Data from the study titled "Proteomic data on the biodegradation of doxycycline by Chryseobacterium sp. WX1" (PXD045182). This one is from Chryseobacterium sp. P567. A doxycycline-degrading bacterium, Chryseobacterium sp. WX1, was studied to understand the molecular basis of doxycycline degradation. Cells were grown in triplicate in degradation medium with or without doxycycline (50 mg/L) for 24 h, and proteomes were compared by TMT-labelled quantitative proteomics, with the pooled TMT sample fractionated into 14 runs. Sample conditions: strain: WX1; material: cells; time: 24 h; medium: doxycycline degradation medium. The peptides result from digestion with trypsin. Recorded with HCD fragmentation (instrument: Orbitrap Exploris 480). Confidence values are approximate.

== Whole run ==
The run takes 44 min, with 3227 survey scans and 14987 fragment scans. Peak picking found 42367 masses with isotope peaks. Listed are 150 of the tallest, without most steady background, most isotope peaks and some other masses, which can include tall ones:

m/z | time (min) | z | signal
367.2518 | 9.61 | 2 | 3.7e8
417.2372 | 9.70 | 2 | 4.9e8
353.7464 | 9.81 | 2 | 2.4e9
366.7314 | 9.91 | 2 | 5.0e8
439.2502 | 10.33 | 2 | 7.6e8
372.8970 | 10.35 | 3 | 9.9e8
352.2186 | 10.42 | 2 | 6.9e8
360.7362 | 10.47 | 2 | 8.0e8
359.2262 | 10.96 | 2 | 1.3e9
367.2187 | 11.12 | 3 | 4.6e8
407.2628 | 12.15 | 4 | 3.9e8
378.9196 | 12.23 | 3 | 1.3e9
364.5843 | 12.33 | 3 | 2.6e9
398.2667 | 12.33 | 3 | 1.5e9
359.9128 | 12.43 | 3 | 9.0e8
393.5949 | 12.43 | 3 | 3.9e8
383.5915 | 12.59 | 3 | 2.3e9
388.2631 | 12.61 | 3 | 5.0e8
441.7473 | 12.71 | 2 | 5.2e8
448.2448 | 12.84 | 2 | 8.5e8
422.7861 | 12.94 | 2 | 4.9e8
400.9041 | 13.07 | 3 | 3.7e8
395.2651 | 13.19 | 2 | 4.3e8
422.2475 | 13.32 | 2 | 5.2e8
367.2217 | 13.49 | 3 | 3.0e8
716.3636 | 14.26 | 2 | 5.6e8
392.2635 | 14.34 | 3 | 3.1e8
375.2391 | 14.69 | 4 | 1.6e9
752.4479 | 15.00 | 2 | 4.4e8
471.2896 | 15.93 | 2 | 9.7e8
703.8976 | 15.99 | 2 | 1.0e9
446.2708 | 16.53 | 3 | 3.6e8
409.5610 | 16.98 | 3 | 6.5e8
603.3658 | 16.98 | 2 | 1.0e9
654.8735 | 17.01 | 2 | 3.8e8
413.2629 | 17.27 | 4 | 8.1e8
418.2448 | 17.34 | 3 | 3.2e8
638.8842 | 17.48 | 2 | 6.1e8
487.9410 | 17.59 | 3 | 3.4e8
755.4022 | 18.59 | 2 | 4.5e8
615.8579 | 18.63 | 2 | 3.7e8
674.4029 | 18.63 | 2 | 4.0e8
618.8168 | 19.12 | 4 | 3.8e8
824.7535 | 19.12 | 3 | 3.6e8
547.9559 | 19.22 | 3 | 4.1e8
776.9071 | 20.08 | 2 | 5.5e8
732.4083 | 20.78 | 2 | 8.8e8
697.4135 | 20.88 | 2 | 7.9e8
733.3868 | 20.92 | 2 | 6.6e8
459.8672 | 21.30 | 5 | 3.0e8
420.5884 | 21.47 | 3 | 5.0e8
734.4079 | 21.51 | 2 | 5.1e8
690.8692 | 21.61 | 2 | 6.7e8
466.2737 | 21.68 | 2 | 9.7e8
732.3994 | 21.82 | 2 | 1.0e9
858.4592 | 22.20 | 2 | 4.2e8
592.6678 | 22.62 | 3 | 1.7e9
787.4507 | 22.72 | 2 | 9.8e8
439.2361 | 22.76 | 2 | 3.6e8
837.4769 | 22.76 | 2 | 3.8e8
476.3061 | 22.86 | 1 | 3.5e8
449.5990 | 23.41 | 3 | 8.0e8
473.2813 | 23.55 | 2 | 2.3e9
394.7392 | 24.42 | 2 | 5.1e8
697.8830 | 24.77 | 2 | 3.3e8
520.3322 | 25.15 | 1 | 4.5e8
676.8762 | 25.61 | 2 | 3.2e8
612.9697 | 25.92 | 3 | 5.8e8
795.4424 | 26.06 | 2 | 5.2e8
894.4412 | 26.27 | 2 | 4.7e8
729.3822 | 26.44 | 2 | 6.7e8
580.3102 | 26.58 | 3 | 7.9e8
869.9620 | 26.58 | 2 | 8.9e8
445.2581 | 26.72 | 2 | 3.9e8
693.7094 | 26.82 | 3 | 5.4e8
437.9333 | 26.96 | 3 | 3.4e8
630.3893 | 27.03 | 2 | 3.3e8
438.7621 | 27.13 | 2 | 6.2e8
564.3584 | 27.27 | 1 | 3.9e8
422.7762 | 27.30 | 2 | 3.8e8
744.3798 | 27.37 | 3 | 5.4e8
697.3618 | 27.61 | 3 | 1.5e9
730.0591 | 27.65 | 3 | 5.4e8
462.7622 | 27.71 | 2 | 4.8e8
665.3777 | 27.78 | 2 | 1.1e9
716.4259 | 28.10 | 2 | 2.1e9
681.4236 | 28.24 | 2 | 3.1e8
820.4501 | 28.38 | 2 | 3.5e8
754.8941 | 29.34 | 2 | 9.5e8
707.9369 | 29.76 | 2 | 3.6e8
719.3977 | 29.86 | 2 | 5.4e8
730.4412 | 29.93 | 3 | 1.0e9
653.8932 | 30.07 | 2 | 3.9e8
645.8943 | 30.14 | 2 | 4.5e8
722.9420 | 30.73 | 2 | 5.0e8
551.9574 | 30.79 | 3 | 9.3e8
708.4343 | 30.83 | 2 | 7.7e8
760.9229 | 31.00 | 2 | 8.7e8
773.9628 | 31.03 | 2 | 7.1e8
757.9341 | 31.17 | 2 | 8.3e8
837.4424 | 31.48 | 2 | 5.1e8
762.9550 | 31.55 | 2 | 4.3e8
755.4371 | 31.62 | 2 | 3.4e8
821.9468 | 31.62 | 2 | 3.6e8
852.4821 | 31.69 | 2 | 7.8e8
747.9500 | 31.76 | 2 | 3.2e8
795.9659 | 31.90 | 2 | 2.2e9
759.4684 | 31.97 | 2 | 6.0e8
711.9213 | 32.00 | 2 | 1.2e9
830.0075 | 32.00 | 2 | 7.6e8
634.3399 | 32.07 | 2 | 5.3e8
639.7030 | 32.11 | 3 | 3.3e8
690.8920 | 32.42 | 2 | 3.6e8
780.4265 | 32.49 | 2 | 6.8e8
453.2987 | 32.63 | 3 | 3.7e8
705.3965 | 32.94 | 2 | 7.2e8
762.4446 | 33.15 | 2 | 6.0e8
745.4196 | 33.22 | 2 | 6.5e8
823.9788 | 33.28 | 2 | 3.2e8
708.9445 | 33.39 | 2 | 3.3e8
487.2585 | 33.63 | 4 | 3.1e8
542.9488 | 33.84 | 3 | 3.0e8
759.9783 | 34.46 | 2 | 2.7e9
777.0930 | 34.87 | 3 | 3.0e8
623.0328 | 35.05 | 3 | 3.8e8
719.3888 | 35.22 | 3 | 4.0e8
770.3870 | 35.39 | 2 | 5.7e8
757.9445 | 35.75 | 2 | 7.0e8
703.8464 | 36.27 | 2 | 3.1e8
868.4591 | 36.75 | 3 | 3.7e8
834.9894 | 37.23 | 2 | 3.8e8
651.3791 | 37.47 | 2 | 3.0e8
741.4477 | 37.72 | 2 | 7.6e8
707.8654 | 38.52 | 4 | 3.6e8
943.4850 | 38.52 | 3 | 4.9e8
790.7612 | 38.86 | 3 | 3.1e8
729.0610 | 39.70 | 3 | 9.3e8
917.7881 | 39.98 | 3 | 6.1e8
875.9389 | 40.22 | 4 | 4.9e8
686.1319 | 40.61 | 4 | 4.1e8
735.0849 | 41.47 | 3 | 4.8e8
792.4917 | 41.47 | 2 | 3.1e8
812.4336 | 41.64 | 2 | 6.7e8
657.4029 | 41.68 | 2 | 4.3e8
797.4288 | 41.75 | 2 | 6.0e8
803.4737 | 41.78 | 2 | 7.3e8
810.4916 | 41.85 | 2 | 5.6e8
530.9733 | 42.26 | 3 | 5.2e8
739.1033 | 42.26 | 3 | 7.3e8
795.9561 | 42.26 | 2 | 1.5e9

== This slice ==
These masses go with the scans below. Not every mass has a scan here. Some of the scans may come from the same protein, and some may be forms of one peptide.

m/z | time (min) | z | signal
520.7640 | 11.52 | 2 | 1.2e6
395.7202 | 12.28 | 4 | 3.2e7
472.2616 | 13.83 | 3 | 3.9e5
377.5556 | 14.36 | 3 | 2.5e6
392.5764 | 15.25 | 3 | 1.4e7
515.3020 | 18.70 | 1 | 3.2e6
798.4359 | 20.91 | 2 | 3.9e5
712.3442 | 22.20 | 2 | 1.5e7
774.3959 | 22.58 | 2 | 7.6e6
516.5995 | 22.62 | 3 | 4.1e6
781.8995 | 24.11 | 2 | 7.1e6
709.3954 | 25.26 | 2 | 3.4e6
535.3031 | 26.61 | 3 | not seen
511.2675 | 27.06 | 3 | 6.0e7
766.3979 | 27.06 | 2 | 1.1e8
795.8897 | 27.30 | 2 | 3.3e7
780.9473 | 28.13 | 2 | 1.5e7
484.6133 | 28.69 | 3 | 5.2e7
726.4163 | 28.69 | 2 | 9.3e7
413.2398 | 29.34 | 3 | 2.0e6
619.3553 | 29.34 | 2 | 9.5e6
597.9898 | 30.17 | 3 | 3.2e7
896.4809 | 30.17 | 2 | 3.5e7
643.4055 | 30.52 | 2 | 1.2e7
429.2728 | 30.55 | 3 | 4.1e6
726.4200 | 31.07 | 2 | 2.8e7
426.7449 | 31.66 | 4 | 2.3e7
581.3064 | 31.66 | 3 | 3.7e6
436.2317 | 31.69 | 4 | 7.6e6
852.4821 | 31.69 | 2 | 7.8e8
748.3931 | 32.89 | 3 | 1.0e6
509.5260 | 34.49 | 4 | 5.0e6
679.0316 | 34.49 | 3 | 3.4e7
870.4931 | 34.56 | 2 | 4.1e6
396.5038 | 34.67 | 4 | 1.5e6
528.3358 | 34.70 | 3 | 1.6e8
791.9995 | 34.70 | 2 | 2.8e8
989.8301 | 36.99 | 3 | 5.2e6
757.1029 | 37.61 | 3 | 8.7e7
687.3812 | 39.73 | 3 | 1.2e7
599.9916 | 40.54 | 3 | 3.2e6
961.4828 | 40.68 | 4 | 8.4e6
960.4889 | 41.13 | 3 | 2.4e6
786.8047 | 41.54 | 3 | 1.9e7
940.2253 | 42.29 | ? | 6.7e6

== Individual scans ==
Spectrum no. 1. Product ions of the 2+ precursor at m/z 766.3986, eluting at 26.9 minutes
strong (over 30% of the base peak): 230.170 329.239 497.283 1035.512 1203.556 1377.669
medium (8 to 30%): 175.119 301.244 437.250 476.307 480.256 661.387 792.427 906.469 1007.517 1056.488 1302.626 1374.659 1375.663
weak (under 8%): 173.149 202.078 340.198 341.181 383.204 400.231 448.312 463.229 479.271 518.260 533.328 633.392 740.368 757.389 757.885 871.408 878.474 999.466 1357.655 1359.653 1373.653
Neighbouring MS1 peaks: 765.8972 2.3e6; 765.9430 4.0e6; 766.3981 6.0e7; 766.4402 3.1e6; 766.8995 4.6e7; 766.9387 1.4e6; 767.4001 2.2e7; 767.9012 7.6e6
Suggested sequence: (+229.16)-VFGQMNEPPGAR - 99%
Source protein: ATP synthase subunit beta (atpD, A0A411DN17, Chryseobacterium indologenes)
Identified fragments: y1 (175.119), intact tag (230.170), a1 (301.244), b1 (329.239), y4-NH3 (383.204), y4 (400.231), a2 (448.312), b2 (476.307), y5-NH3 (480.256), y5 (497.283), b3 (533.328), a4 (633.392), b4 (661.387), y7 (740.368), precursor-H2O^2 (757.389), precursor-NH3^2 (757.885), b5 (792.427), y8 (871.408), a6 (878.474), b6 (906.469), y9 (999.466), a7 (1007.517), b7 (1035.512), y10 (1056.488), y11 (1203.556)

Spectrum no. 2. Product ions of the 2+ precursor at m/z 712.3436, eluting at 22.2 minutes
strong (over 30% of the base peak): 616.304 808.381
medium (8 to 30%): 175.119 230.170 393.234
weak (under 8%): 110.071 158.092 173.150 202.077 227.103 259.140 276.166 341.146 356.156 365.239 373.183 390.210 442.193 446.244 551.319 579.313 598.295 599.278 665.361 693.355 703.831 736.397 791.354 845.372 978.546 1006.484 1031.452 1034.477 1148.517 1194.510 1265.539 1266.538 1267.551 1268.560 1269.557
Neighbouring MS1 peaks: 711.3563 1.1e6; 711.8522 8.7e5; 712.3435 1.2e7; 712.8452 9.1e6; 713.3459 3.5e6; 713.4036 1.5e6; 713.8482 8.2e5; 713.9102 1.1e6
Suggested sequence: (+229.16)-YWNDPENTR - 99%
Source protein: AMP-binding protein (AOB46_20635, A0A0N0ZW08, Chryseobacterium indologenes)
Identified fragments: y1-NH3 (158.092), y1 (175.119), internal PE (227.103), intact tag (230.170), y2-NH3 (259.140), y2 (276.166), internal PEN (341.146), a1 (365.239), y3-NH3 (373.183), y3 (390.210), b1 (393.234), internal PENT (442.193), a2 (551.319), b2 (579.313), y5-H2O (598.295), y5-NH3 (599.278), y5 (616.304), a3 (665.361), b3 (693.355), precursor-NH3^2 (703.831), b4-NH3 (791.354), b4 (808.381), y7 (845.372), a6 (1006.484), y8 (1031.452), b6 (1034.477), b7 (1148.517)

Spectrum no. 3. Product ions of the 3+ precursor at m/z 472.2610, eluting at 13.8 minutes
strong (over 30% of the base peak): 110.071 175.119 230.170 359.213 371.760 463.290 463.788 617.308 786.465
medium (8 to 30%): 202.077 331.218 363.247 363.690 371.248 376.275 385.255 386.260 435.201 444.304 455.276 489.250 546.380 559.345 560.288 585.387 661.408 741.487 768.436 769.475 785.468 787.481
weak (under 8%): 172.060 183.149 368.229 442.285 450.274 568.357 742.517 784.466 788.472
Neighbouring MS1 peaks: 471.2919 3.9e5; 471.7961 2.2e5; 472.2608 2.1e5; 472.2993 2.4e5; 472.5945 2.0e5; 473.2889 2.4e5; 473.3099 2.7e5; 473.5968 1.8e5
Suggested sequence: (+229.16)-GSDAGHN(+0.98)GLK(+229.16) - 99%
Source protein: Peptidyl-tRNA hydrolase (pth, A0A411DR74, Chryseobacterium indologenes)
Identified fragments: imm. H (110.071), intact tag (230.170), y1 (376.275), b7^2 (435.201), b3 (489.250), y3 (546.380), b4 (560.288), b5 (617.308), y4 (661.408)

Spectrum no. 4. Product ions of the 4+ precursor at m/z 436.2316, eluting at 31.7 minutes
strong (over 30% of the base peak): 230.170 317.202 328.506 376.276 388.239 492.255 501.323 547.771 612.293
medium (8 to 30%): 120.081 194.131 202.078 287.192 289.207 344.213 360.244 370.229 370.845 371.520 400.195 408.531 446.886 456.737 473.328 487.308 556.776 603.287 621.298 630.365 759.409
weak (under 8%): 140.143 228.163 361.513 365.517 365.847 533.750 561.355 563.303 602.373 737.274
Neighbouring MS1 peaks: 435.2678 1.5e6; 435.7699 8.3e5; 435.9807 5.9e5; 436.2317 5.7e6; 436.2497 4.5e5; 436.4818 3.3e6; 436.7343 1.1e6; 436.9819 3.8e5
Suggested sequence: (+229.16)-GTIEEAIEAGQK(+229.16) and a calcium ion in place of two protons (+37.947 Da), position not fixed by the fragments - 90%
Source protein: ATP synthase subunit beta (atpD, A0A411DN17, Chryseobacterium indologenes)
Identified fragments: intact tag (230.170), b1 (287.192), a2 (360.244), b2-H2O (370.229), y1 (376.276), b2 (388.239), y5^2 (400.195), y6^2 (456.737), a3 (473.328), y2-NH3 (487.308), y7^2 (492.255), b3 (501.323), y8-H2O^2 (547.771), y8^2 (556.776), y3 (561.355), a4 (602.373), y9-H2O^2 (612.293), y9^2 (621.298), b4 (630.365), b5 (759.409)

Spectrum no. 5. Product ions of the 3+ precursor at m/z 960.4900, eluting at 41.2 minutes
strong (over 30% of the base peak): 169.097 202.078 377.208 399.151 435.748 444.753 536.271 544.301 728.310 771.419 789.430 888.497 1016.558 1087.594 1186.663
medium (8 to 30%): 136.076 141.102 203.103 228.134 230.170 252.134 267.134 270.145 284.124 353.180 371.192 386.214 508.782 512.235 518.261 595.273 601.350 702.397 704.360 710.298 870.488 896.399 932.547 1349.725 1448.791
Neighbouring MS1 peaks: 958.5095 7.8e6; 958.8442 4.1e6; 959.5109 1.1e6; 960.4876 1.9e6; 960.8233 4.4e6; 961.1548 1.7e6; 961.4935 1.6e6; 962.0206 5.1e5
Suggested sequence: (+229.16)-NGSITSVQAVYVPADDLTDPAPATTF - 90%
Source protein: ATP synthase subunit beta (atpD, A0A411DN17, Chryseobacterium indologenes)
Identified fragments: imm. Y (136.076), intact tag (230.170), internal PAT-H2O (252.134), y2 (267.134), internal PAT (270.145), internal PAD (284.124), internal PATT (371.192), internal PADD (399.151), internal PADDL (512.235), y5-H2O (518.261), y5 (536.271), b4 (601.350), b5 (702.397), y7 (704.360), b6-H2O (771.419), b6 (789.430), b7-H2O (870.488), b7 (888.497), b8 (1016.558), b9 (1087.594), b10 (1186.663), b11 (1349.725), b12 (1448.791)

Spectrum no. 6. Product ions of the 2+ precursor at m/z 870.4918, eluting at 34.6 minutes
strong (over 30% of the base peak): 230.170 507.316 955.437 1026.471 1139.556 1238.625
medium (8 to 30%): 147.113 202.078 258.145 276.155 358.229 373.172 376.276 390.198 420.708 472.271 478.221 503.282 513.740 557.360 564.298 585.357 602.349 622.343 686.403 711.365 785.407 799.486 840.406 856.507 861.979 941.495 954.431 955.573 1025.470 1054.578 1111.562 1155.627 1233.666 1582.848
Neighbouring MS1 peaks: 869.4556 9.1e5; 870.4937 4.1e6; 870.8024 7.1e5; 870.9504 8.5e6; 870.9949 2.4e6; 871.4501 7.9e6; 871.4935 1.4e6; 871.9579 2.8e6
Suggested sequence: (+229.16)-QNITIGVYDMK(+229.16) - 99%
Source protein: Cytochrome c oxidase accessory protein CcoG (ccoG, A0AAD0YWJ2, Chryseobacterium indologenes)
Identified fragments: intact tag (230.170), b1 (358.229), y1 (376.276), b2 (472.271), y2 (507.316), a3 (557.360), b3 (585.357), y3 (622.343), b4 (686.403), y4 (785.407), b5 (799.486), b6 (856.507), precursor-NH3^2 (861.979), y6 (941.495), b7 (955.573), y7 (1054.578), y8 (1155.627), b9 (1233.666)

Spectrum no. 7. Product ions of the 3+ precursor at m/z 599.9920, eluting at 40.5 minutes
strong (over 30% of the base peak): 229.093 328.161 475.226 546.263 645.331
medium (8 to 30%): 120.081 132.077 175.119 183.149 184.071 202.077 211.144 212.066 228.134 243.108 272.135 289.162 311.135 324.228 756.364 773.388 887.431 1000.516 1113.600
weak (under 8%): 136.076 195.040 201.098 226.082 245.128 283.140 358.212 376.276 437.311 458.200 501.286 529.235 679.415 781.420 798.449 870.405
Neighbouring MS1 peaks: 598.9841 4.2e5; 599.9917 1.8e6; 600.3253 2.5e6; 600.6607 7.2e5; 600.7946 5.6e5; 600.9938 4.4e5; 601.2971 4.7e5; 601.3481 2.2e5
Suggested sequence: NNVFPLLLNQVAGENR - 99%
Source protein: Homoserine dehydrogenase (EG352_17555, A0A5R9PWI7, Chryseobacterium indologenes)
Identified fragments: imm. F (120.081), y1 (175.119), internal PL-CO (183.149), a2 (201.098), internal PL (211.144), b2-NH3 (212.066), internal LN (228.134), b2 (229.093), internal NQ (243.108), internal FP (245.128), y2-NH3 (272.135), y2 (289.162), b3-NH3 (311.135), internal PLL (324.228), b3 (328.161), internal FPL (358.212), internal PLLL (437.311), b4-NH3 (458.200), b4 (475.226), y5-NH3 (529.235), y5 (546.263), y6 (645.331), internal PLLLNQ (679.415), y7-NH3 (756.364), y7 (773.388), b7-NH3 (781.420), b7 (798.449), y8-NH3 (870.405), y8 (887.431), y9 (1000.516), y10 (1113.600)

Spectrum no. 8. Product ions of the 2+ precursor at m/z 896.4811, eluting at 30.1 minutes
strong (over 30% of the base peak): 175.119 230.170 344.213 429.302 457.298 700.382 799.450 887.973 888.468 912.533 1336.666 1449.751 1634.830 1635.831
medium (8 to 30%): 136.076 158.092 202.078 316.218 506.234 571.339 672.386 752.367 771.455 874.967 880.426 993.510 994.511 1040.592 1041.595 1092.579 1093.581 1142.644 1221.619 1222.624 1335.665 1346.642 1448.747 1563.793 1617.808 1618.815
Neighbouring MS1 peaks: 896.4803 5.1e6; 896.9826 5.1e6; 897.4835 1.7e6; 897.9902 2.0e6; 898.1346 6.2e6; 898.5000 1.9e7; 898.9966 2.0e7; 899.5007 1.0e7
Suggested sequence: (+229.16)-NINEVLQTQNYAR - 99%
Source protein: Peptidyl-tRNA hydrolase (pth, A0A411DR74, Chryseobacterium indologenes)
Identified fragments: imm. Y (136.076), y1-NH3 (158.092), y1 (175.119), intact tag (230.170), a1 (316.218), b1 (344.213), a2 (429.302), b2 (457.298), y4-NH3 (506.234), b3 (571.339), a4 (672.386), b4 (700.382), y6 (752.367), a5 (771.455), b5 (799.450), y7 (880.426), precursor-NH3^2 (887.973), b6 (912.533), y8 (993.510), b7 (1040.592), b7 iso1 (1041.595), y9 (1092.579), y10 (1221.619), y11 (1335.665), y12 (1448.747)

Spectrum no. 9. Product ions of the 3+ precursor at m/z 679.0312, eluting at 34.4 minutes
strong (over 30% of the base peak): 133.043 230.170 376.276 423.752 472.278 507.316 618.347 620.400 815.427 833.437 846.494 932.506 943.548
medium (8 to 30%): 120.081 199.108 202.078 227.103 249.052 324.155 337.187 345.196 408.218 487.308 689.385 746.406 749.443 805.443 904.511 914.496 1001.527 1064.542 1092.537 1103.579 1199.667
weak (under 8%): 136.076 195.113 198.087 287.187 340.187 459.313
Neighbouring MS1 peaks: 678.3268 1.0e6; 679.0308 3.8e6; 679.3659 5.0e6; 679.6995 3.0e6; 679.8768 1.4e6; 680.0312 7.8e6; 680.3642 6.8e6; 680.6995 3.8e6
Suggested sequence: (+229.16)-TGVMAGSVC(+57.02)PPEIMK(+229.16) - 99%
Source protein: AMP-binding protein (AOB46_20635, A0A0N0ZW08, Chryseobacterium indologenes)
Identified fragments: imm. C(cam) (133.043), internal PP (195.113), internal PE-CO (199.108), internal PE (227.103), intact tag (230.170), internal PPE (324.155), internal PEI (340.187), y1 (376.276), y5^2 (423.752), a3 (459.313), y6^2 (472.278), b3 (487.308), y2 (507.316), b4 (618.347), y3 (620.400), b5 (689.385), b6 (746.406), y4 (749.443), a7 (805.443), b7-H2O (815.427), b7 (833.437), y5 (846.494), a8 (904.511), b8-H2O (914.496), b8 (932.506), y6 (943.548), a9 (1064.542), b9 (1092.537), y7 (1103.579)

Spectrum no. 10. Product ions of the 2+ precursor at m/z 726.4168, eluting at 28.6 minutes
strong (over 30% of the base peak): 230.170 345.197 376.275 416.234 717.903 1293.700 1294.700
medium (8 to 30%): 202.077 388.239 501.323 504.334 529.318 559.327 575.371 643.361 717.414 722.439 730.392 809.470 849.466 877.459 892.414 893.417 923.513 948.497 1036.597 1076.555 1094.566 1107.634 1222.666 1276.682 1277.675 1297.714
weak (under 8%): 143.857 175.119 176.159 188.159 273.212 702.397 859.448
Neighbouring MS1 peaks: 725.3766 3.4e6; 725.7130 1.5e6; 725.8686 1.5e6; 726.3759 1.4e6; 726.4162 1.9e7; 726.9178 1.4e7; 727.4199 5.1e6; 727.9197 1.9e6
Suggested sequence: (+229.16)-DALNSFAQK(+229.16) - 99%
Source protein: Uncharacterized protein (EG352_01640, A0A1Z3VZE6, Chryseobacterium indologenes)
Identified fragments: intact tag (230.170), b1 (345.197), y1 (376.275), a2 (388.239), b2 (416.234), a3 (501.323), y2 (504.334), b3 (529.318), y3 (575.371), b4 (643.361), a5 (702.397), precursor-H2O^2 (717.414), precursor-NH3^2 (717.903), y4 (722.439), b5 (730.392), y5 (809.470), a6 (849.466), b6-H2O (859.448), b6 (877.459), y6 (923.513), b7 (948.497), y7 (1036.597), b8 (1076.555), y8 (1107.634)

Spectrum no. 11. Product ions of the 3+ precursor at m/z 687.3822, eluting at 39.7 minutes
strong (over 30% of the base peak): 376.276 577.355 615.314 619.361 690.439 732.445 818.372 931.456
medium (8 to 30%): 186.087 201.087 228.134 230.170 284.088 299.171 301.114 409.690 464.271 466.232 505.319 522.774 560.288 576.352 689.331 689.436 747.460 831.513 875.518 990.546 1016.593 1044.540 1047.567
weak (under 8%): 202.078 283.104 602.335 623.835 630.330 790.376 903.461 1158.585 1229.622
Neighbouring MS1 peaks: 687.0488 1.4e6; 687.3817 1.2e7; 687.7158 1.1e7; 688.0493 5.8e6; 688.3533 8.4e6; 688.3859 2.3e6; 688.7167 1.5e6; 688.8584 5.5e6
Suggested sequence: (+229.16)-DSQEEIINAVINEK(+229.16) - 99%
Source protein: ATP-dependent DNA helicase RecQ (EU348_05930, A0A411DK58, Chryseobacterium indologenes)
Identified fragments: internal NA (186.087), internal IN (228.134), intact tag (230.170), internal INA (299.171), y1 (376.276), y2 (505.319), b3 (560.288), y3-NH3 (602.335), y3 (619.361), b4 (689.331), y4 (732.445), a5 (790.376), b5 (818.372), y5 (831.513), a6 (903.461), b6 (931.456), y7 (1016.593), b7 (1044.540), b8 (1158.585), b9 (1229.622)

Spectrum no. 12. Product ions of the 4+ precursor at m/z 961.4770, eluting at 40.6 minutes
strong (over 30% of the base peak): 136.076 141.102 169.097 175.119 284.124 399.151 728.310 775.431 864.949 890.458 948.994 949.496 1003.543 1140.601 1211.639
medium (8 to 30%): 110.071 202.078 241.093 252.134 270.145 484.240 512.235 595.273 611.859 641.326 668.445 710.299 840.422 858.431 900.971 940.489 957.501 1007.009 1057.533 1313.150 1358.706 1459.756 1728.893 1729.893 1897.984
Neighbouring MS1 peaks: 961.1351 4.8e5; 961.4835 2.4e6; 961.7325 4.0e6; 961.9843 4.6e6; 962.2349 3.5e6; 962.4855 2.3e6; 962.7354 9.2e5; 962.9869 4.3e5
Suggested sequence: NGSITSVQAVYVPADDLTDPAPATTFAHLDATTVLDR - 90%
Source protein: ATP synthase subunit beta (atpD, A0A411DN17, Chryseobacterium indologenes)
Identified fragments: imm. H (110.071), imm. Y (136.076), internal PA-CO (141.102), internal PA (169.097), y1 (175.119), b3-H2O (241.093), internal PAT-H2O (252.134), internal PAT (270.145), internal PAD (284.124), internal PADD (399.151), internal PADDL (512.235), b7-H2O (641.326), y7 (775.431), b9-H2O (840.422), b9 (858.431), y16^2 (864.949), y8 (890.458), y18^2 (948.994), y18^2 iso1 (949.496), b10 (957.501), y9 (1003.543), y10 (1140.601), y11 (1211.639), y12 (1358.706), y13 (1459.756), y16 (1728.893), y16 iso1 (1729.893)

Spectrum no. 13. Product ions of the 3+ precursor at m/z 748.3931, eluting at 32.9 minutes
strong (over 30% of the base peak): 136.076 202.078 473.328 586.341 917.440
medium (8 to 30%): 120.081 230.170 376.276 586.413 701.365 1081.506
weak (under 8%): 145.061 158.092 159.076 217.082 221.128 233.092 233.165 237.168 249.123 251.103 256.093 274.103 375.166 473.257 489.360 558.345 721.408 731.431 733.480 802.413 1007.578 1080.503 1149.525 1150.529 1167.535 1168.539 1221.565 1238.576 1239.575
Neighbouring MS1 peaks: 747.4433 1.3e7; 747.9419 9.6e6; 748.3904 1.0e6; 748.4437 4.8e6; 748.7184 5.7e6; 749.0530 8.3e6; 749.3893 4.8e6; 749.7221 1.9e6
Suggested sequence: (+229.16)-ENIDTDYSANGTFLPK(+229.16) - 50% / (+229.16)-ENIDTDYSANGTFIPK(+229.16) - 50%
Mass alone cannot separate the I and L versions.
Source protein: RND transporter (AOB46_13460, A0A0N0ZU28, Chryseobacterium indologenes)
Identified fragments (top candidate): imm. F (120.081), imm. Y (136.076), internal SA (159.076), internal DT (217.082), internal TF-CO (221.128), intact tag (230.170), internal YS-H2O (233.092), y2^2 (237.168), internal TF (249.123), internal YS (251.103), y1 (376.276), b2 (473.257), y2 (473.328), a3 (558.345), b3 (586.341), y3 (586.413), b4 (701.365), y4 (733.480), b5 (802.413), b6 (917.440), b7 (1080.503), b7 iso1 (1081.506), b8-H2O (1149.525), b8-H2O iso1 (1150.529), b8 (1167.535), b8 iso1 (1168.539), b9 (1238.576), b9 iso1 (1239.575)

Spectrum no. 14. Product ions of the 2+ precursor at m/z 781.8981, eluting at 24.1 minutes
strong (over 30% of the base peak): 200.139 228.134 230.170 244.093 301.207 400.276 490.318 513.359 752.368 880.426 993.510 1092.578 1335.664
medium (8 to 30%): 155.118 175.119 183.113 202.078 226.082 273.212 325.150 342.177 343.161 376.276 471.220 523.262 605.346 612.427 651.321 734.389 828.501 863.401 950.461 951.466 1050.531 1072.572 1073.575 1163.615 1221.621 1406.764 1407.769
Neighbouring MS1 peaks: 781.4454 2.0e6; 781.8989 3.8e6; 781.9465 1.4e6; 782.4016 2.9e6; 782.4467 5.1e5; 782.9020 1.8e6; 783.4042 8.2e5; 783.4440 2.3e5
Compared with scan 8, the neutral mass is about 229.17 Da lighter. Shared peaks include that scan's y1, y6, y7, y8, y9, y10 and y11. Shifted by that mass: that scan's b2 to 228.134, b3 to 342.177, b4 to 471.220.
Suggested sequence: NINEVLQTQNYAR - 99%
Source protein: Peptidyl-tRNA hydrolase (pth, A0A411DR74, Chryseobacterium indologenes)
Identified fragments: y1 (175.119), a2 (200.139), internal NE-H2O (226.082), b2 (228.134), internal NE (244.093), b3-NH3 (325.150), b3 (342.177), internal NEV (343.161), b4 (471.220), y4 (523.262), y5 (651.321), y6 (752.368), y7-NH3 (863.401), y7 (880.426), y8 (993.510), y9 (1092.578), y10 (1221.621), y11 (1335.664)

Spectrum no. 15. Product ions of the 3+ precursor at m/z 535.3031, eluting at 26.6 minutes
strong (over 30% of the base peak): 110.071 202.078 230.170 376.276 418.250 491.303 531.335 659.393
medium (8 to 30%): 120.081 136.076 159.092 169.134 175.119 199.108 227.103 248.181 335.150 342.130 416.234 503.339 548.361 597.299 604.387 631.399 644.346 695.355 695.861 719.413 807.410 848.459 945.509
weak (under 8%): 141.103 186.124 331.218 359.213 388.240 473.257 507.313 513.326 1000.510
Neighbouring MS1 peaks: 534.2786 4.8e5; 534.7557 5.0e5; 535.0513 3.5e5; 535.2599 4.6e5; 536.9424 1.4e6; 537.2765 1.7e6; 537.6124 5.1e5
Suggested sequence: (+229.16)-TSIQPEDLDK(+229.16) - 99%
Source protein: Chorismate-utilising enzyme C-terminal domain-containing protein (EU348_03825, A0A411DJ01, Chryseobacterium indologenes)
Identified fragments: internal PE-CO (199.108), internal PE (227.103), intact tag (230.170), b1 (331.218), internal PED (342.130), y1 (376.276), b2 (418.250), y6^2 (473.257), y2 (491.303), a3 (503.339), b3-H2O (513.326), b3 (531.335), y3 (604.387), a4 (631.399), b4 (659.393), y4 (719.413), y5 (848.459), y6 (945.509), b7 (1000.510)

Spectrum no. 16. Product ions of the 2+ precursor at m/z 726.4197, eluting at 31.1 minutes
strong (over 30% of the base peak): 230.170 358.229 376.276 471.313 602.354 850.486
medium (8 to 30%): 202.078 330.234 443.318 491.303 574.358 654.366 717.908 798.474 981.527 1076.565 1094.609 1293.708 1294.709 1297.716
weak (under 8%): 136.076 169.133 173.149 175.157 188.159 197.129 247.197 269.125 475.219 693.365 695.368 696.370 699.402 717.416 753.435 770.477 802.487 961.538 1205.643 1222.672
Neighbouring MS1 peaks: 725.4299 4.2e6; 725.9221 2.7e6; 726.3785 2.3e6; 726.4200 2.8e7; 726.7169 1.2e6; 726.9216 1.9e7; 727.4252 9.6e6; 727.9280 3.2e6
Suggested sequence: (+229.16)-QLMPVYDK(+229.16) - 99%
Source protein: Glucose-1-phosphate thymidylyltransferase (rfbA, A0A411DR41, Chryseobacterium indologenes)
Identified fragments: imm. Y (136.076), internal PV-CO (169.133), internal PV (197.129), intact tag (230.170), a1 (330.234), b1 (358.229), y1 (376.276), a2 (443.318), b2 (471.313), internal PVYD (475.219), y2 (491.303), a3 (574.358), b3 (602.354), y3 (654.366), b4 (699.402), precursor-H2O^2 (717.416), precursor-NH3^2 (717.908), y4 (753.435), a5 (770.477), b5 (798.474), y5 (850.486), b6 (961.538), y6 (981.527), b7 (1076.565), y7 (1094.609)

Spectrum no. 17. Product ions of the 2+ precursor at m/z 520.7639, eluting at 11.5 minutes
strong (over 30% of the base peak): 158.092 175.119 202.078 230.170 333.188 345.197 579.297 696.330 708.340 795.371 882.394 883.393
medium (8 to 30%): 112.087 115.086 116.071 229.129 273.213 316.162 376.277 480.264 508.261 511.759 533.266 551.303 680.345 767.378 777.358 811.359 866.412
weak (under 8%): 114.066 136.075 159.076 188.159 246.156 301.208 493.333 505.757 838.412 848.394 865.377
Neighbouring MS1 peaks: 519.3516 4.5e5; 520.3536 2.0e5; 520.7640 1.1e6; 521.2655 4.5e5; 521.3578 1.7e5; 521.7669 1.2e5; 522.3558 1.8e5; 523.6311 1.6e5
Suggested sequence: (+229.16)-DYAESAR - 99%
Source protein: DNA polymerase III subunit delta (holA, A0A411DKW2, Chryseobacterium indologenes)
Identified fragments: imm. R-NH3 (112.087), imm. Y (136.075), y1-NH3 (158.092), internal SA (159.076), y1 (175.119), y2-NH3 (229.129), intact tag (230.170), y2 (246.156), y3-NH3 (316.162), y3 (333.188), b1 (345.197), a2 (480.264), b2 (508.261), precursor-H2O^2 (511.759), y5 (533.266), a3 (551.303), b3 (579.297), a4 (680.345), y6 (696.330), b4 (708.340), a5 (767.378), b5-H2O (777.358), b5 (795.371), a6 (838.412), b6-H2O (848.394), b6 (866.412)

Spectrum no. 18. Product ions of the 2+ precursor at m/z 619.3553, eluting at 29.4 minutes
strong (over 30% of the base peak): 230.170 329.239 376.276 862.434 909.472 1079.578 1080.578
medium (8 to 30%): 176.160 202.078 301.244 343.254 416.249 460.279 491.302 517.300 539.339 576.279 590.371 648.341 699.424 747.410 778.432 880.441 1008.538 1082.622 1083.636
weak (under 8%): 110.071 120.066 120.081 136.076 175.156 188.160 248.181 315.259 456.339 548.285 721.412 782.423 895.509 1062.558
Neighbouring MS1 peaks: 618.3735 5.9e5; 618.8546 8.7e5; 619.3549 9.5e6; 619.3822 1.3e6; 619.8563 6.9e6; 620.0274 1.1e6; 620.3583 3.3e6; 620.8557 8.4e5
Suggested sequence: (+229.16)-VMGMVDK(+229.16) - 99%
Source protein: Band 7 family protein (AOB46_13945, A0A0N0IVG0, Chryseobacterium indologenes)
Identified fragments: intact tag (230.170), a1 (301.244), b1 (329.239), y1 (376.276), b2 (460.279), y2 (491.302), b3 (517.300), y3 (590.371), b4 (648.341), y4 (721.412), b5 (747.410), y5 (778.432), b6 (862.434), y6 (909.472)

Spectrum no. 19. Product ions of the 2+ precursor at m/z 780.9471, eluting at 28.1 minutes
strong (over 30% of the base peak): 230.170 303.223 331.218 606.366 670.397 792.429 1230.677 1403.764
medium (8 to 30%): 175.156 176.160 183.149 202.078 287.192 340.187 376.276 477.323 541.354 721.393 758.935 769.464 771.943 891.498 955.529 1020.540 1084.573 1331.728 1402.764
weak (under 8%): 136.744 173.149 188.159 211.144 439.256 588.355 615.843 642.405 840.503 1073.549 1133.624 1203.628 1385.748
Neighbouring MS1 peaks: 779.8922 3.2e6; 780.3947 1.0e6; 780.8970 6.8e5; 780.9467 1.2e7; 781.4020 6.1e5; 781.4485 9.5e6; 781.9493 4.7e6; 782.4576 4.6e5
Suggested sequence: (+229.16)-TPLEVADETK(+229.16) - 99%
Source protein: Ankyrin repeat domain-containing protein (EU348_02040, A0A411DI99, Chryseobacterium indologenes)
Identified fragments: internal PL-CO (183.149), internal PL (211.144), intact tag (230.170), a1 (303.223), b1 (331.218), internal PLE (340.187), y1 (376.276), internal PLEV (439.256), y2 (477.323), b3 (541.354), y3-H2O (588.355), y3 (606.366), y9^2 (615.843), a4 (642.405), b4 (670.397), y4 (721.393), b5 (769.464), precursor-H2O^2 (771.943), y5 (792.429), b6 (840.503), y6 (891.498), b7 (955.529), y7 (1020.540), b8 (1084.573), y8 (1133.624), y9 (1230.677)

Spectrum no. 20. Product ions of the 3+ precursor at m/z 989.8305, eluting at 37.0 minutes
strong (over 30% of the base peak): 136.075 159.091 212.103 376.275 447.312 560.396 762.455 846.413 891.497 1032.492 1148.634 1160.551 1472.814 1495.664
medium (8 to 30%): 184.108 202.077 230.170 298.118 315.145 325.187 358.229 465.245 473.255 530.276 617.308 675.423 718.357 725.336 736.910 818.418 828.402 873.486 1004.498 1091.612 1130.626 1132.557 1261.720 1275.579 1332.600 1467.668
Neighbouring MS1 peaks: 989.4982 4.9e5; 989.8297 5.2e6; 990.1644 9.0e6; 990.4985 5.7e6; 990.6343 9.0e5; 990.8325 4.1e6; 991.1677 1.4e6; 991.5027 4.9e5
Suggested sequence: (+229.16)-QDGSTQWQN(+0.98)GYPNLGTVESDIAK(+229.16) - 90%
Source protein: GNAT family N-acetyltransferase (EG352_02395, A0AAD0YSP2, Chryseobacterium indologenes)
Identified fragments: imm. Y (136.075), imm. W (159.091), internal PN-CO (184.108), internal PN (212.103), intact tag (230.170), internal QW (315.145), internal PNL (325.187), b1 (358.229), y1 (376.275), y2 (447.312), b2 (473.255), b3 (530.276), y3 (560.396), b4 (617.308), y4 (675.423), b5 (718.357), y12^2 (736.910), y5 (762.455), a6 (818.418), b6-H2O (828.402), b6 (846.413), y6-H2O (873.486), y6 (891.497), a7 (1004.498), b7 (1032.492), y8 (1091.612), y9-H2O (1130.626), a8 (1132.557), y9 (1148.634), b8 (1160.551), y10 (1261.720), b9 (1275.579), b10 (1332.600), a11 (1467.668), y12 (1472.814), b11 (1495.664)

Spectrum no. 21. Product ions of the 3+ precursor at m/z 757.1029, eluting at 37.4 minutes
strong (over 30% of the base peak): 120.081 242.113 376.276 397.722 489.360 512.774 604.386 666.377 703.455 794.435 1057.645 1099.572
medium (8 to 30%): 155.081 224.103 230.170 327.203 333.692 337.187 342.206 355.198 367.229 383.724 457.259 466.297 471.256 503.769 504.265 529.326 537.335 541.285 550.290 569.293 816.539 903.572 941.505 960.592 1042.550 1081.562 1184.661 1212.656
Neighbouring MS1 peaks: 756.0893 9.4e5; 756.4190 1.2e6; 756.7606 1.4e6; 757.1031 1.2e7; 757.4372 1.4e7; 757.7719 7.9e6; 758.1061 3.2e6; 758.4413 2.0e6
Suggested sequence: (+229.16)-HVAEQFTGIPGSLVDIK(+229.16) - 99%
Source protein: ATP synthase subunit beta (atpD, A0A411DN17, Chryseobacterium indologenes)
Identified fragments: imm. F (120.081), internal PG (155.081), internal PGS-H2O (224.103), intact tag (230.170), internal PGS (242.113), b4^2 (333.692), internal IPGS (355.198), b1 (367.229), y1 (376.276), b5^2 (397.722), b2 (466.297), b6^2 (471.256), y2 (489.360), b7-H2O^2 (512.774), y8^2 (529.326), b3 (537.335), b8-H2O^2 (541.285), b8^2 (550.290), internal PGSLVD (569.293), y3 (604.386), b4 (666.377), y4 (703.455), b5 (794.435), y5 (816.539), y6 (903.572), b6 (941.505), y7 (960.592), b7 (1042.550), y8 (1057.645), b8-H2O (1081.562), b8 (1099.572), a9 (1184.661), b9 (1212.656)

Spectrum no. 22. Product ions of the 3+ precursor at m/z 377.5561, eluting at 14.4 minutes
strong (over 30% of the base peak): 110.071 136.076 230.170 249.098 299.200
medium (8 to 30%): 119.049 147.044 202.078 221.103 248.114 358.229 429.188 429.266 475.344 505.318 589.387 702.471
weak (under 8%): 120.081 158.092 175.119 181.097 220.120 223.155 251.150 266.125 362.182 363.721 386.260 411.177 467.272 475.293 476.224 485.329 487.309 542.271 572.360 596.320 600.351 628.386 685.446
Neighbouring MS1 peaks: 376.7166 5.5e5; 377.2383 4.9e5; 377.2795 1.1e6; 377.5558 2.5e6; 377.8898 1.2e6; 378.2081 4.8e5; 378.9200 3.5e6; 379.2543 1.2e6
Suggested sequence: YQHINVK(+229.16) - 90%
Source protein: TonB-dependent receptor (EU348_09340, A0A411DM63, Chryseobacterium indologenes)
Identified fragments: imm. H (110.071), imm. Y (136.076), internal HI-CO (223.155), intact tag (230.170), internal HI (251.150), internal QH (266.125), b3-H2O (411.177), b3 (429.188), y2 (475.344), b4 (542.271), y3-NH3 (572.360), y3 (589.387), y4-NH3 (685.446), y4 (702.471)

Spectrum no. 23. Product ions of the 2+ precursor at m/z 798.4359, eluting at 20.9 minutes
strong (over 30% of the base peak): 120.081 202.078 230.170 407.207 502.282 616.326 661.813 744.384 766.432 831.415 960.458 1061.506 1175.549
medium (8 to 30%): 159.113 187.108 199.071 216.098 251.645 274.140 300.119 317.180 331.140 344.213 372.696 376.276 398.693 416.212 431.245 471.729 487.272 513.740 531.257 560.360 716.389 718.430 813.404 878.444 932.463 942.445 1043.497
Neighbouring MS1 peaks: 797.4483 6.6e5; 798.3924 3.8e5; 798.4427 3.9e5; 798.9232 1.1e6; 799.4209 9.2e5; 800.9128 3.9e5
Suggested sequence: (+229.16)-QEIYN(+0.98)ASPSK(+229.16) - 30% / something else - 70%
Source protein: TonB-dependent receptor (EU348_09340, A0A411DM63, Chryseobacterium indologenes), if the peptide is right
Identified fragments: intact tag (230.170), y1 (376.276), b2 (487.272), y3 (560.360), y5 (718.430), b5 (878.444), b6-NH3 (932.463)

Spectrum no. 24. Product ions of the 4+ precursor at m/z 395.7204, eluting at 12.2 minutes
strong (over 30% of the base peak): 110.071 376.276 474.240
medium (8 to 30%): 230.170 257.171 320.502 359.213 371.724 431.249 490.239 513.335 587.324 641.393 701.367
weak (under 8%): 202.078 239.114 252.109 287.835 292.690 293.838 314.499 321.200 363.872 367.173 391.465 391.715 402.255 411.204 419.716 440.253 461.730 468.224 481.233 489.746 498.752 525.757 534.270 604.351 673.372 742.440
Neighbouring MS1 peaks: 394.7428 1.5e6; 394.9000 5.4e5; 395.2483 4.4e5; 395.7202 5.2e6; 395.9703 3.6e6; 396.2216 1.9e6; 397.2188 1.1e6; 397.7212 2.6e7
Suggested sequence: (+229.16)-EDLNHTGAHK(+229.16) - 99%
Source protein: Tryptophan synthase beta chain (trpB, A0A0N0ZX50, Chryseobacterium indologenes)
Identified fragments: imm. H (110.071), intact tag (230.170), internal HT (239.114), internal NH (252.109), y2^2 (257.171), y3^2 (292.690), y6^3 (293.838), y4^2 (321.200), b1 (359.213), internal HTGA (367.173), y5^2 (371.724), y1 (376.276), precursor-NH3^4 (391.465), precursor-NH3^4 iso1 (391.715), b5-NH3^2 (411.204), b5^2 (419.716), y6-H2O^2 (431.249), y6^2 (440.253), b6-NH3^2 (461.730), b2 (474.240), b7-H2O^2 (489.746), b7-NH3^2 (490.239), b7^2 (498.752), y2 (513.335), b8-NH3^2 (525.757), b8^2 (534.270), b3 (587.324), y4 (641.393), a4 (673.372), b4 (701.367), y5 (742.440)

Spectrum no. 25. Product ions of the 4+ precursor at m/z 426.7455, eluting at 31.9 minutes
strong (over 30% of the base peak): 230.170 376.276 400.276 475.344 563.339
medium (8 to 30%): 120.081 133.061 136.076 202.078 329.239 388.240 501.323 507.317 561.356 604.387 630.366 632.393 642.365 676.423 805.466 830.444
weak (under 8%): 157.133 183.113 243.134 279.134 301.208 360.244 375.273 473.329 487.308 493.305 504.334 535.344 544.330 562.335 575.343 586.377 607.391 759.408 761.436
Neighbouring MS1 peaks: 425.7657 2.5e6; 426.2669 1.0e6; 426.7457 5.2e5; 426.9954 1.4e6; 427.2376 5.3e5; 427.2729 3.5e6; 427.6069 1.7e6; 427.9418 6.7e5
Compared with scan 4, this peptide measures about 37.94 Da lighter. Recurring here: scan 4's b2, b3, b4, b5, y1 and y3.
Suggested sequence: (+229.16)-GTIEEAIEAGQK(+229.16) - 99%
Source protein: ATP synthase subunit beta (atpD, A0A411DN17, Chryseobacterium indologenes)
Identified fragments: intact tag (230.170), a2 (360.244), y1 (376.276), b2 (388.240), a3 (473.329), y2-NH3 (487.308), b3 (501.323), y2 (504.334), y3-NH3 (544.330), y3 (561.356), b4 (630.366), y4 (632.393), b5 (759.408), y5 (761.436), b6 (830.444)

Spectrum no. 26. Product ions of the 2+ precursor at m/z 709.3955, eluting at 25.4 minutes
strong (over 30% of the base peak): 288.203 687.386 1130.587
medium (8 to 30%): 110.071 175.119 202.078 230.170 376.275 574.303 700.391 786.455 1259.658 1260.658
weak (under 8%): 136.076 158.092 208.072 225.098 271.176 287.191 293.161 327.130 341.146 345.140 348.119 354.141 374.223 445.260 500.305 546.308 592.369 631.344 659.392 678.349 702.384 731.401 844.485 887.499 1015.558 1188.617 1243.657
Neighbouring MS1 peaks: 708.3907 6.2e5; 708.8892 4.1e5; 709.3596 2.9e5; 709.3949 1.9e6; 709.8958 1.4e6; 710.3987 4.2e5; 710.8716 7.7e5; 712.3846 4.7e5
Suggested sequence: (+229.16)-GSAEIVTQDLR - 99%
Source protein: HlyD family efflux transporter periplasmic adaptor subunit (EU348_20230, A0A411DSM0, Chryseobacterium indologenes)
Identified fragments: y1-NH3 (158.092), y1 (175.119), intact tag (230.170), y2-NH3 (271.176), b1 (287.191), y2 (288.203), internal TQD-H2O (327.130), internal TQD (345.140), b2 (374.223), b3 (445.260), a4 (546.308), b4 (574.303), a5 (659.392), b5 (687.386), precursor-H2O^2 (700.391), y6 (731.401), b6 (786.455), y7 (844.485), b7 (887.499), b8 (1015.558), b9 (1130.587)

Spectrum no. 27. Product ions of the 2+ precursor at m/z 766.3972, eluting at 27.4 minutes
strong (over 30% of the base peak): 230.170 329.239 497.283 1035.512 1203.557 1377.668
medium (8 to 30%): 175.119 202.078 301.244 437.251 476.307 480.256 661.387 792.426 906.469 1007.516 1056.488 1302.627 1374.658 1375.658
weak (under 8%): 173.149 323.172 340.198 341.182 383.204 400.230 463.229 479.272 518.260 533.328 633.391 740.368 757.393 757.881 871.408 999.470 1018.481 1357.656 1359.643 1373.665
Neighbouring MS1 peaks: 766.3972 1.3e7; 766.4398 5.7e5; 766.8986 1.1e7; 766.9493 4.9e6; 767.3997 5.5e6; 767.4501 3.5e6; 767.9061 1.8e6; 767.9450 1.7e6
The same precursor as scan 1. Shared peaks include scan 1's y1, y4, y5, y7, y8, y9, y10 and y11.
Suggested sequence: (+229.16)-VFGQMNEPPGAR - 99%
Source protein: ATP synthase subunit beta (atpD, A0A411DN17, Chryseobacterium indologenes)
Identified fragments: y1 (175.119), intact tag (230.170), a1 (301.244), internal PPGA (323.172), b1 (329.239), y4-NH3 (383.204), y4 (400.230), b2 (476.307), y5-NH3 (480.256), y5 (497.283), b3 (533.328), a4 (633.391), b4 (661.387), y7 (740.368), precursor-H2O^2 (757.393), precursor-NH3^2 (757.881), b5 (792.426), y8 (871.408), b6 (906.469), y9 (999.470), a7 (1007.516), b7-NH3 (1018.481), b7 (1035.512), y10 (1056.488), y11 (1203.557)

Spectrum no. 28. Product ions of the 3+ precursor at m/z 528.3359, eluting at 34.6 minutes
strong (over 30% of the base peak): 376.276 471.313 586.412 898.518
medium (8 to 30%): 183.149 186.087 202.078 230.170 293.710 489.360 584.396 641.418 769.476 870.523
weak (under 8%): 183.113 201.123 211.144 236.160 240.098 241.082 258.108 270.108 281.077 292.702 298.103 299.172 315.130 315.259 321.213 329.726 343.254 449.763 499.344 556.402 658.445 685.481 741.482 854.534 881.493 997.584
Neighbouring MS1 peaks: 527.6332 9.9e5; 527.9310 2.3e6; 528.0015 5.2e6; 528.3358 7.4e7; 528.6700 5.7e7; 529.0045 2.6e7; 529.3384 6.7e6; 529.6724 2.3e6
Suggested sequence: (+229.16)-IQLGQEVPIK(+229.16) - 99%
Source protein: RND transporter (AOB46_13460, A0A0N0ZU28, Chryseobacterium indologenes)
Identified fragments: internal PI-CO (183.149), internal GQ (186.087), internal PI (211.144), intact tag (230.170), internal QE-H2O (240.098), internal QE (258.108), y3^2 (293.710), internal QLG (299.172), internal GQE (315.130), a1 (315.259), b1 (343.254), y1 (376.276), b2 (471.313), y2 (489.360), a3 (556.402), b3 (584.396), y3 (586.412), b4 (641.418), y4 (685.481), a5 (741.482), b5 (769.476), a6 (870.523), b6-NH3 (881.493), b6 (898.518), b7 (997.584)

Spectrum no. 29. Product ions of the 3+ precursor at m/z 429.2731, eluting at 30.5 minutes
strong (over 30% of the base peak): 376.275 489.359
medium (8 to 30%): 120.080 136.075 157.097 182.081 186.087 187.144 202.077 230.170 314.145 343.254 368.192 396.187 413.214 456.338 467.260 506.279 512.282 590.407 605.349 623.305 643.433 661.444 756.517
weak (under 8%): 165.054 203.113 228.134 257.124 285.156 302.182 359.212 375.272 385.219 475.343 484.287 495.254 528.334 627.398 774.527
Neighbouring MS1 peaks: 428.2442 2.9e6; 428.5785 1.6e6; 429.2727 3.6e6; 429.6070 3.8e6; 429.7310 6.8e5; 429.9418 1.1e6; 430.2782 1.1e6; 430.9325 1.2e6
Suggested sequence: VGAGQVLATIK(+229.16) - 99%
Source protein: RND transporter (AOB46_13460, A0A0N0ZU28, Chryseobacterium indologenes)
Identified fragments: b2 (157.097), internal GQ (186.087), b3 (228.134), intact tag (230.170), internal AGQ (257.124), b4 (285.156), internal GAGQ (314.145), y1 (376.275), a5 (385.219), b5-NH3 (396.187), b5 (413.214), a6 (484.287), y2 (489.359), b6-NH3 (495.254), b6 (512.282), y3 (590.407), y4-H2O (643.433), y4 (661.444), y5-H2O (756.517), y5 (774.527)

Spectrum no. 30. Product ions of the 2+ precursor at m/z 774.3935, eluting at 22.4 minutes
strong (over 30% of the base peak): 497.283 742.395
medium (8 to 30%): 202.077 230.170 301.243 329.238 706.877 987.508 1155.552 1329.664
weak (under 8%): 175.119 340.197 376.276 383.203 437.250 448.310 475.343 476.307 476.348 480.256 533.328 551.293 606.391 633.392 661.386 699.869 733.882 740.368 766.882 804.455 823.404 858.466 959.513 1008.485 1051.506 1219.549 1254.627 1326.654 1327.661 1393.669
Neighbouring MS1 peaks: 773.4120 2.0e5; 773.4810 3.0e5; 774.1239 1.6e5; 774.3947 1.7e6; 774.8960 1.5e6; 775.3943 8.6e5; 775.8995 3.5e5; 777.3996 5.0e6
Against scan 1, this peptide measures about 15.99 Da heavier. The peaks in common include scan 1's b1, b2, b3, b4, y1, y5 and y7. Shifted by that mass: that scan's b7 to 1051.506, y11 to 1219.549.
Suggested sequence: (+229.16)-VFGQM(+15.99)NEPPGAR - 99%
Source protein: ATP synthase subunit beta (atpD, A0A411DN17, Chryseobacterium indologenes)
Identified fragments: y1 (175.119), intact tag (230.170), a1 (301.243), b1 (329.238), y4-NH3 (383.203), a2 (448.310), b2 (476.307), y5-NH3 (480.256), y5 (497.283), b3 (533.328), a4 (633.392), b4 (661.386), y7 (740.368), precursor-CH4SO^2 (742.395), y8-CH4SO (823.404), b6-CH4SO (858.466), b7-CH4SO (987.508), y10-CH4SO (1008.485), b7 (1051.506), y11-CH4SO (1155.552), y11 (1219.549)

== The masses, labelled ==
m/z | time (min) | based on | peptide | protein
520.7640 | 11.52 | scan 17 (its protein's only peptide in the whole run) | (+229.16)-DYAESAR | holA (rests on one peptide)
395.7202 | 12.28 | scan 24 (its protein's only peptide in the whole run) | (+229.16)-EDLNHTGAHK(+229.16) | trpB (rests on one peptide)
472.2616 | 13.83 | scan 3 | (+229.16)-GSDAGHN(+0.98)GLK(+229.16) | pth
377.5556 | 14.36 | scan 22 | YQHINVK(+229.16) | TonB-dependent receptor (A0A411DM63)
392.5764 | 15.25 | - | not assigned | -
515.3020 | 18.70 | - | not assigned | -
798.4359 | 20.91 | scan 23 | (+229.16)-QEIYN(+0.98)ASPSK(+229.16) (only a guess) | TonB-dependent receptor (A0A411DM63), if the peptide is right
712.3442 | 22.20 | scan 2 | (+229.16)-YWNDPENTR | AMP-binding protein (A0A0N0ZW08)
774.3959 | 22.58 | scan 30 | (+229.16)-VFGQM(+15.99)NEPPGAR | atpD
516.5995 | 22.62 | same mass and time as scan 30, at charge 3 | (+229.16)-VFGQM(+15.99)NEPPGAR | atpD
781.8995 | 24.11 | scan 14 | NINEVLQTQNYAR | pth
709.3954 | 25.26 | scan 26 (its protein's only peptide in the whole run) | (+229.16)-GSAEIVTQDLR | HlyD family efflux transporter periplasmic adaptor subunit (A0A411DSM0) (rests on one peptide)
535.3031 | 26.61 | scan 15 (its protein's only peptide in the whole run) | (+229.16)-TSIQPEDLDK(+229.16) | Chorismate-utilising enzyme C-terminal domain-containing protein (A0A411DJ01) (rests on one peptide)
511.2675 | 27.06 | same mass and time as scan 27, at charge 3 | (+229.16)-VFGQMNEPPGAR | atpD
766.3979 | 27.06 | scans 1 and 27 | (+229.16)-VFGQMNEPPGAR | atpD
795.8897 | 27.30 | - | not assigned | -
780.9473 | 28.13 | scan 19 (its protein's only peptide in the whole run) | (+229.16)-TPLEVADETK(+229.16) | Ankyrin repeat domain-containing protein (A0A411DI99) (rests on one peptide)
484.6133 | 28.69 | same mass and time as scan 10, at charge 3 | (+229.16)-DALNSFAQK(+229.16) | Uncharacterized protein (A0A1Z3VZE6)
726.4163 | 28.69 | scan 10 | (+229.16)-DALNSFAQK(+229.16) | Uncharacterized protein (A0A1Z3VZE6)
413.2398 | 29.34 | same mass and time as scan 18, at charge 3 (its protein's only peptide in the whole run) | (+229.16)-VMGMVDK(+229.16) | Band 7 family protein (A0A0N0IVG0) (rests on one peptide)
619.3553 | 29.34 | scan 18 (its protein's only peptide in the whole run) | (+229.16)-VMGMVDK(+229.16) | Band 7 family protein (A0A0N0IVG0) (rests on one peptide)
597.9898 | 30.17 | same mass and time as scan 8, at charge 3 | (+229.16)-NINEVLQTQNYAR | pth
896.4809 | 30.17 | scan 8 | (+229.16)-NINEVLQTQNYAR | pth
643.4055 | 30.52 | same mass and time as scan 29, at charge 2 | VGAGQVLATIK(+229.16) | RND transporter (A0A0N0ZU28)
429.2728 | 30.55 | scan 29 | VGAGQVLATIK(+229.16) | RND transporter (A0A0N0ZU28)
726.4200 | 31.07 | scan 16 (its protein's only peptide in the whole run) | (+229.16)-QLMPVYDK(+229.16) | rfbA (rests on one peptide)
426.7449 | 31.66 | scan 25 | (+229.16)-GTIEEAIEAGQK(+229.16) | atpD
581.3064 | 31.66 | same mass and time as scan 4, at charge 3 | (+229.16)-GTIEEAIEAGQK(+229.16) plus a calcium ion in place of two protons (+37.947 Da), site not determined | atpD
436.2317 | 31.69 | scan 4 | (+229.16)-GTIEEAIEAGQK(+229.16) + a calcium ion in place of two protons (+37.947 Da) (site open) | atpD
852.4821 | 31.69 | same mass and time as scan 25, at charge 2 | (+229.16)-GTIEEAIEAGQK(+229.16) | atpD
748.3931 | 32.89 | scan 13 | (+229.16)-ENIDTDYSANGTFLPK(+229.16) (I or L uncertain) | RND transporter (A0A0N0ZU28)
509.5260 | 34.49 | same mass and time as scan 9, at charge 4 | (+229.16)-TGVMAGSVC(+57.02)PPEIMK(+229.16) | AMP-binding protein (A0A0N0ZW08)
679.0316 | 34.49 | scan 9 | (+229.16)-TGVMAGSVC(+57.02)PPEIMK(+229.16) | AMP-binding protein (A0A0N0ZW08)
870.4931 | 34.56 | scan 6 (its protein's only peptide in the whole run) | (+229.16)-QNITIGVYDMK(+229.16) | ccoG (rests on one peptide)
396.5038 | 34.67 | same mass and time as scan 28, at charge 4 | (+229.16)-IQLGQEVPIK(+229.16) | RND transporter (A0A0N0ZU28)
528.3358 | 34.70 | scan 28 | (+229.16)-IQLGQEVPIK(+229.16) | RND transporter (A0A0N0ZU28)
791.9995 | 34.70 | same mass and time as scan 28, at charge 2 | (+229.16)-IQLGQEVPIK(+229.16) | RND transporter (A0A0N0ZU28)
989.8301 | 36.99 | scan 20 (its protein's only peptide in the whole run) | (+229.16)-QDGSTQWQN(+0.98)GYPNLGTVESDIAK(+229.16) | GNAT family N-acetyltransferase (A0AAD0YSP2) (rests on one peptide)
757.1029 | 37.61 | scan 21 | (+229.16)-HVAEQFTGIPGSLVDIK(+229.16) | atpD
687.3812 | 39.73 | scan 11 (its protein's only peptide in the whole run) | (+229.16)-DSQEEIINAVINEK(+229.16) | ATP-dependent DNA helicase RecQ (A0A411DK58) (rests on one peptide)
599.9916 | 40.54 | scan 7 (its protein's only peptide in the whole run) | NNVFPLLLNQVAGENR | Homoserine dehydrogenase (A0A5R9PWI7) (rests on one peptide)
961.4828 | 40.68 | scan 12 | NGSITSVQAVYVPADDLTDPAPATTFAHLDATTVLDR | atpD
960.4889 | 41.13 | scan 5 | (+229.16)-NGSITSVQAVYVPADDLTDPAPATTF | atpD
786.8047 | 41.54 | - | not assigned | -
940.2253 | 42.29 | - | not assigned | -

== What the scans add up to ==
- Scans 1, 4, 5, 12, 21, 25, 27 and 30: 5 peptides of ATP synthase subunit beta (atpD, A0A411DN17, Chryseobacterium indologenes). These scans cover residues 238-249, 325-361, 443-459 and 485-496 of its 502 residues.
- Scans 2 and 9: 2 peptides of AMP-binding protein (AOB46_20635, A0A0N0ZW08, Chryseobacterium indologenes). These scans cover residues 300-314 and 392-400 of its 541 residues.
- Scans 3, 8 and 14: 2 peptides of Peptidyl-tRNA hydrolase (pth, A0A411DR74, Chryseobacterium indologenes). These scans cover residues 106-128 of its 187 residues.
- Scans 13, 28 and 29: 3 peptides of RND transporter (AOB46_13460, A0A0N0ZU28, Chryseobacterium indologenes). These scans cover residues 53-68, 92-102 and 215-224 of its 353 residues.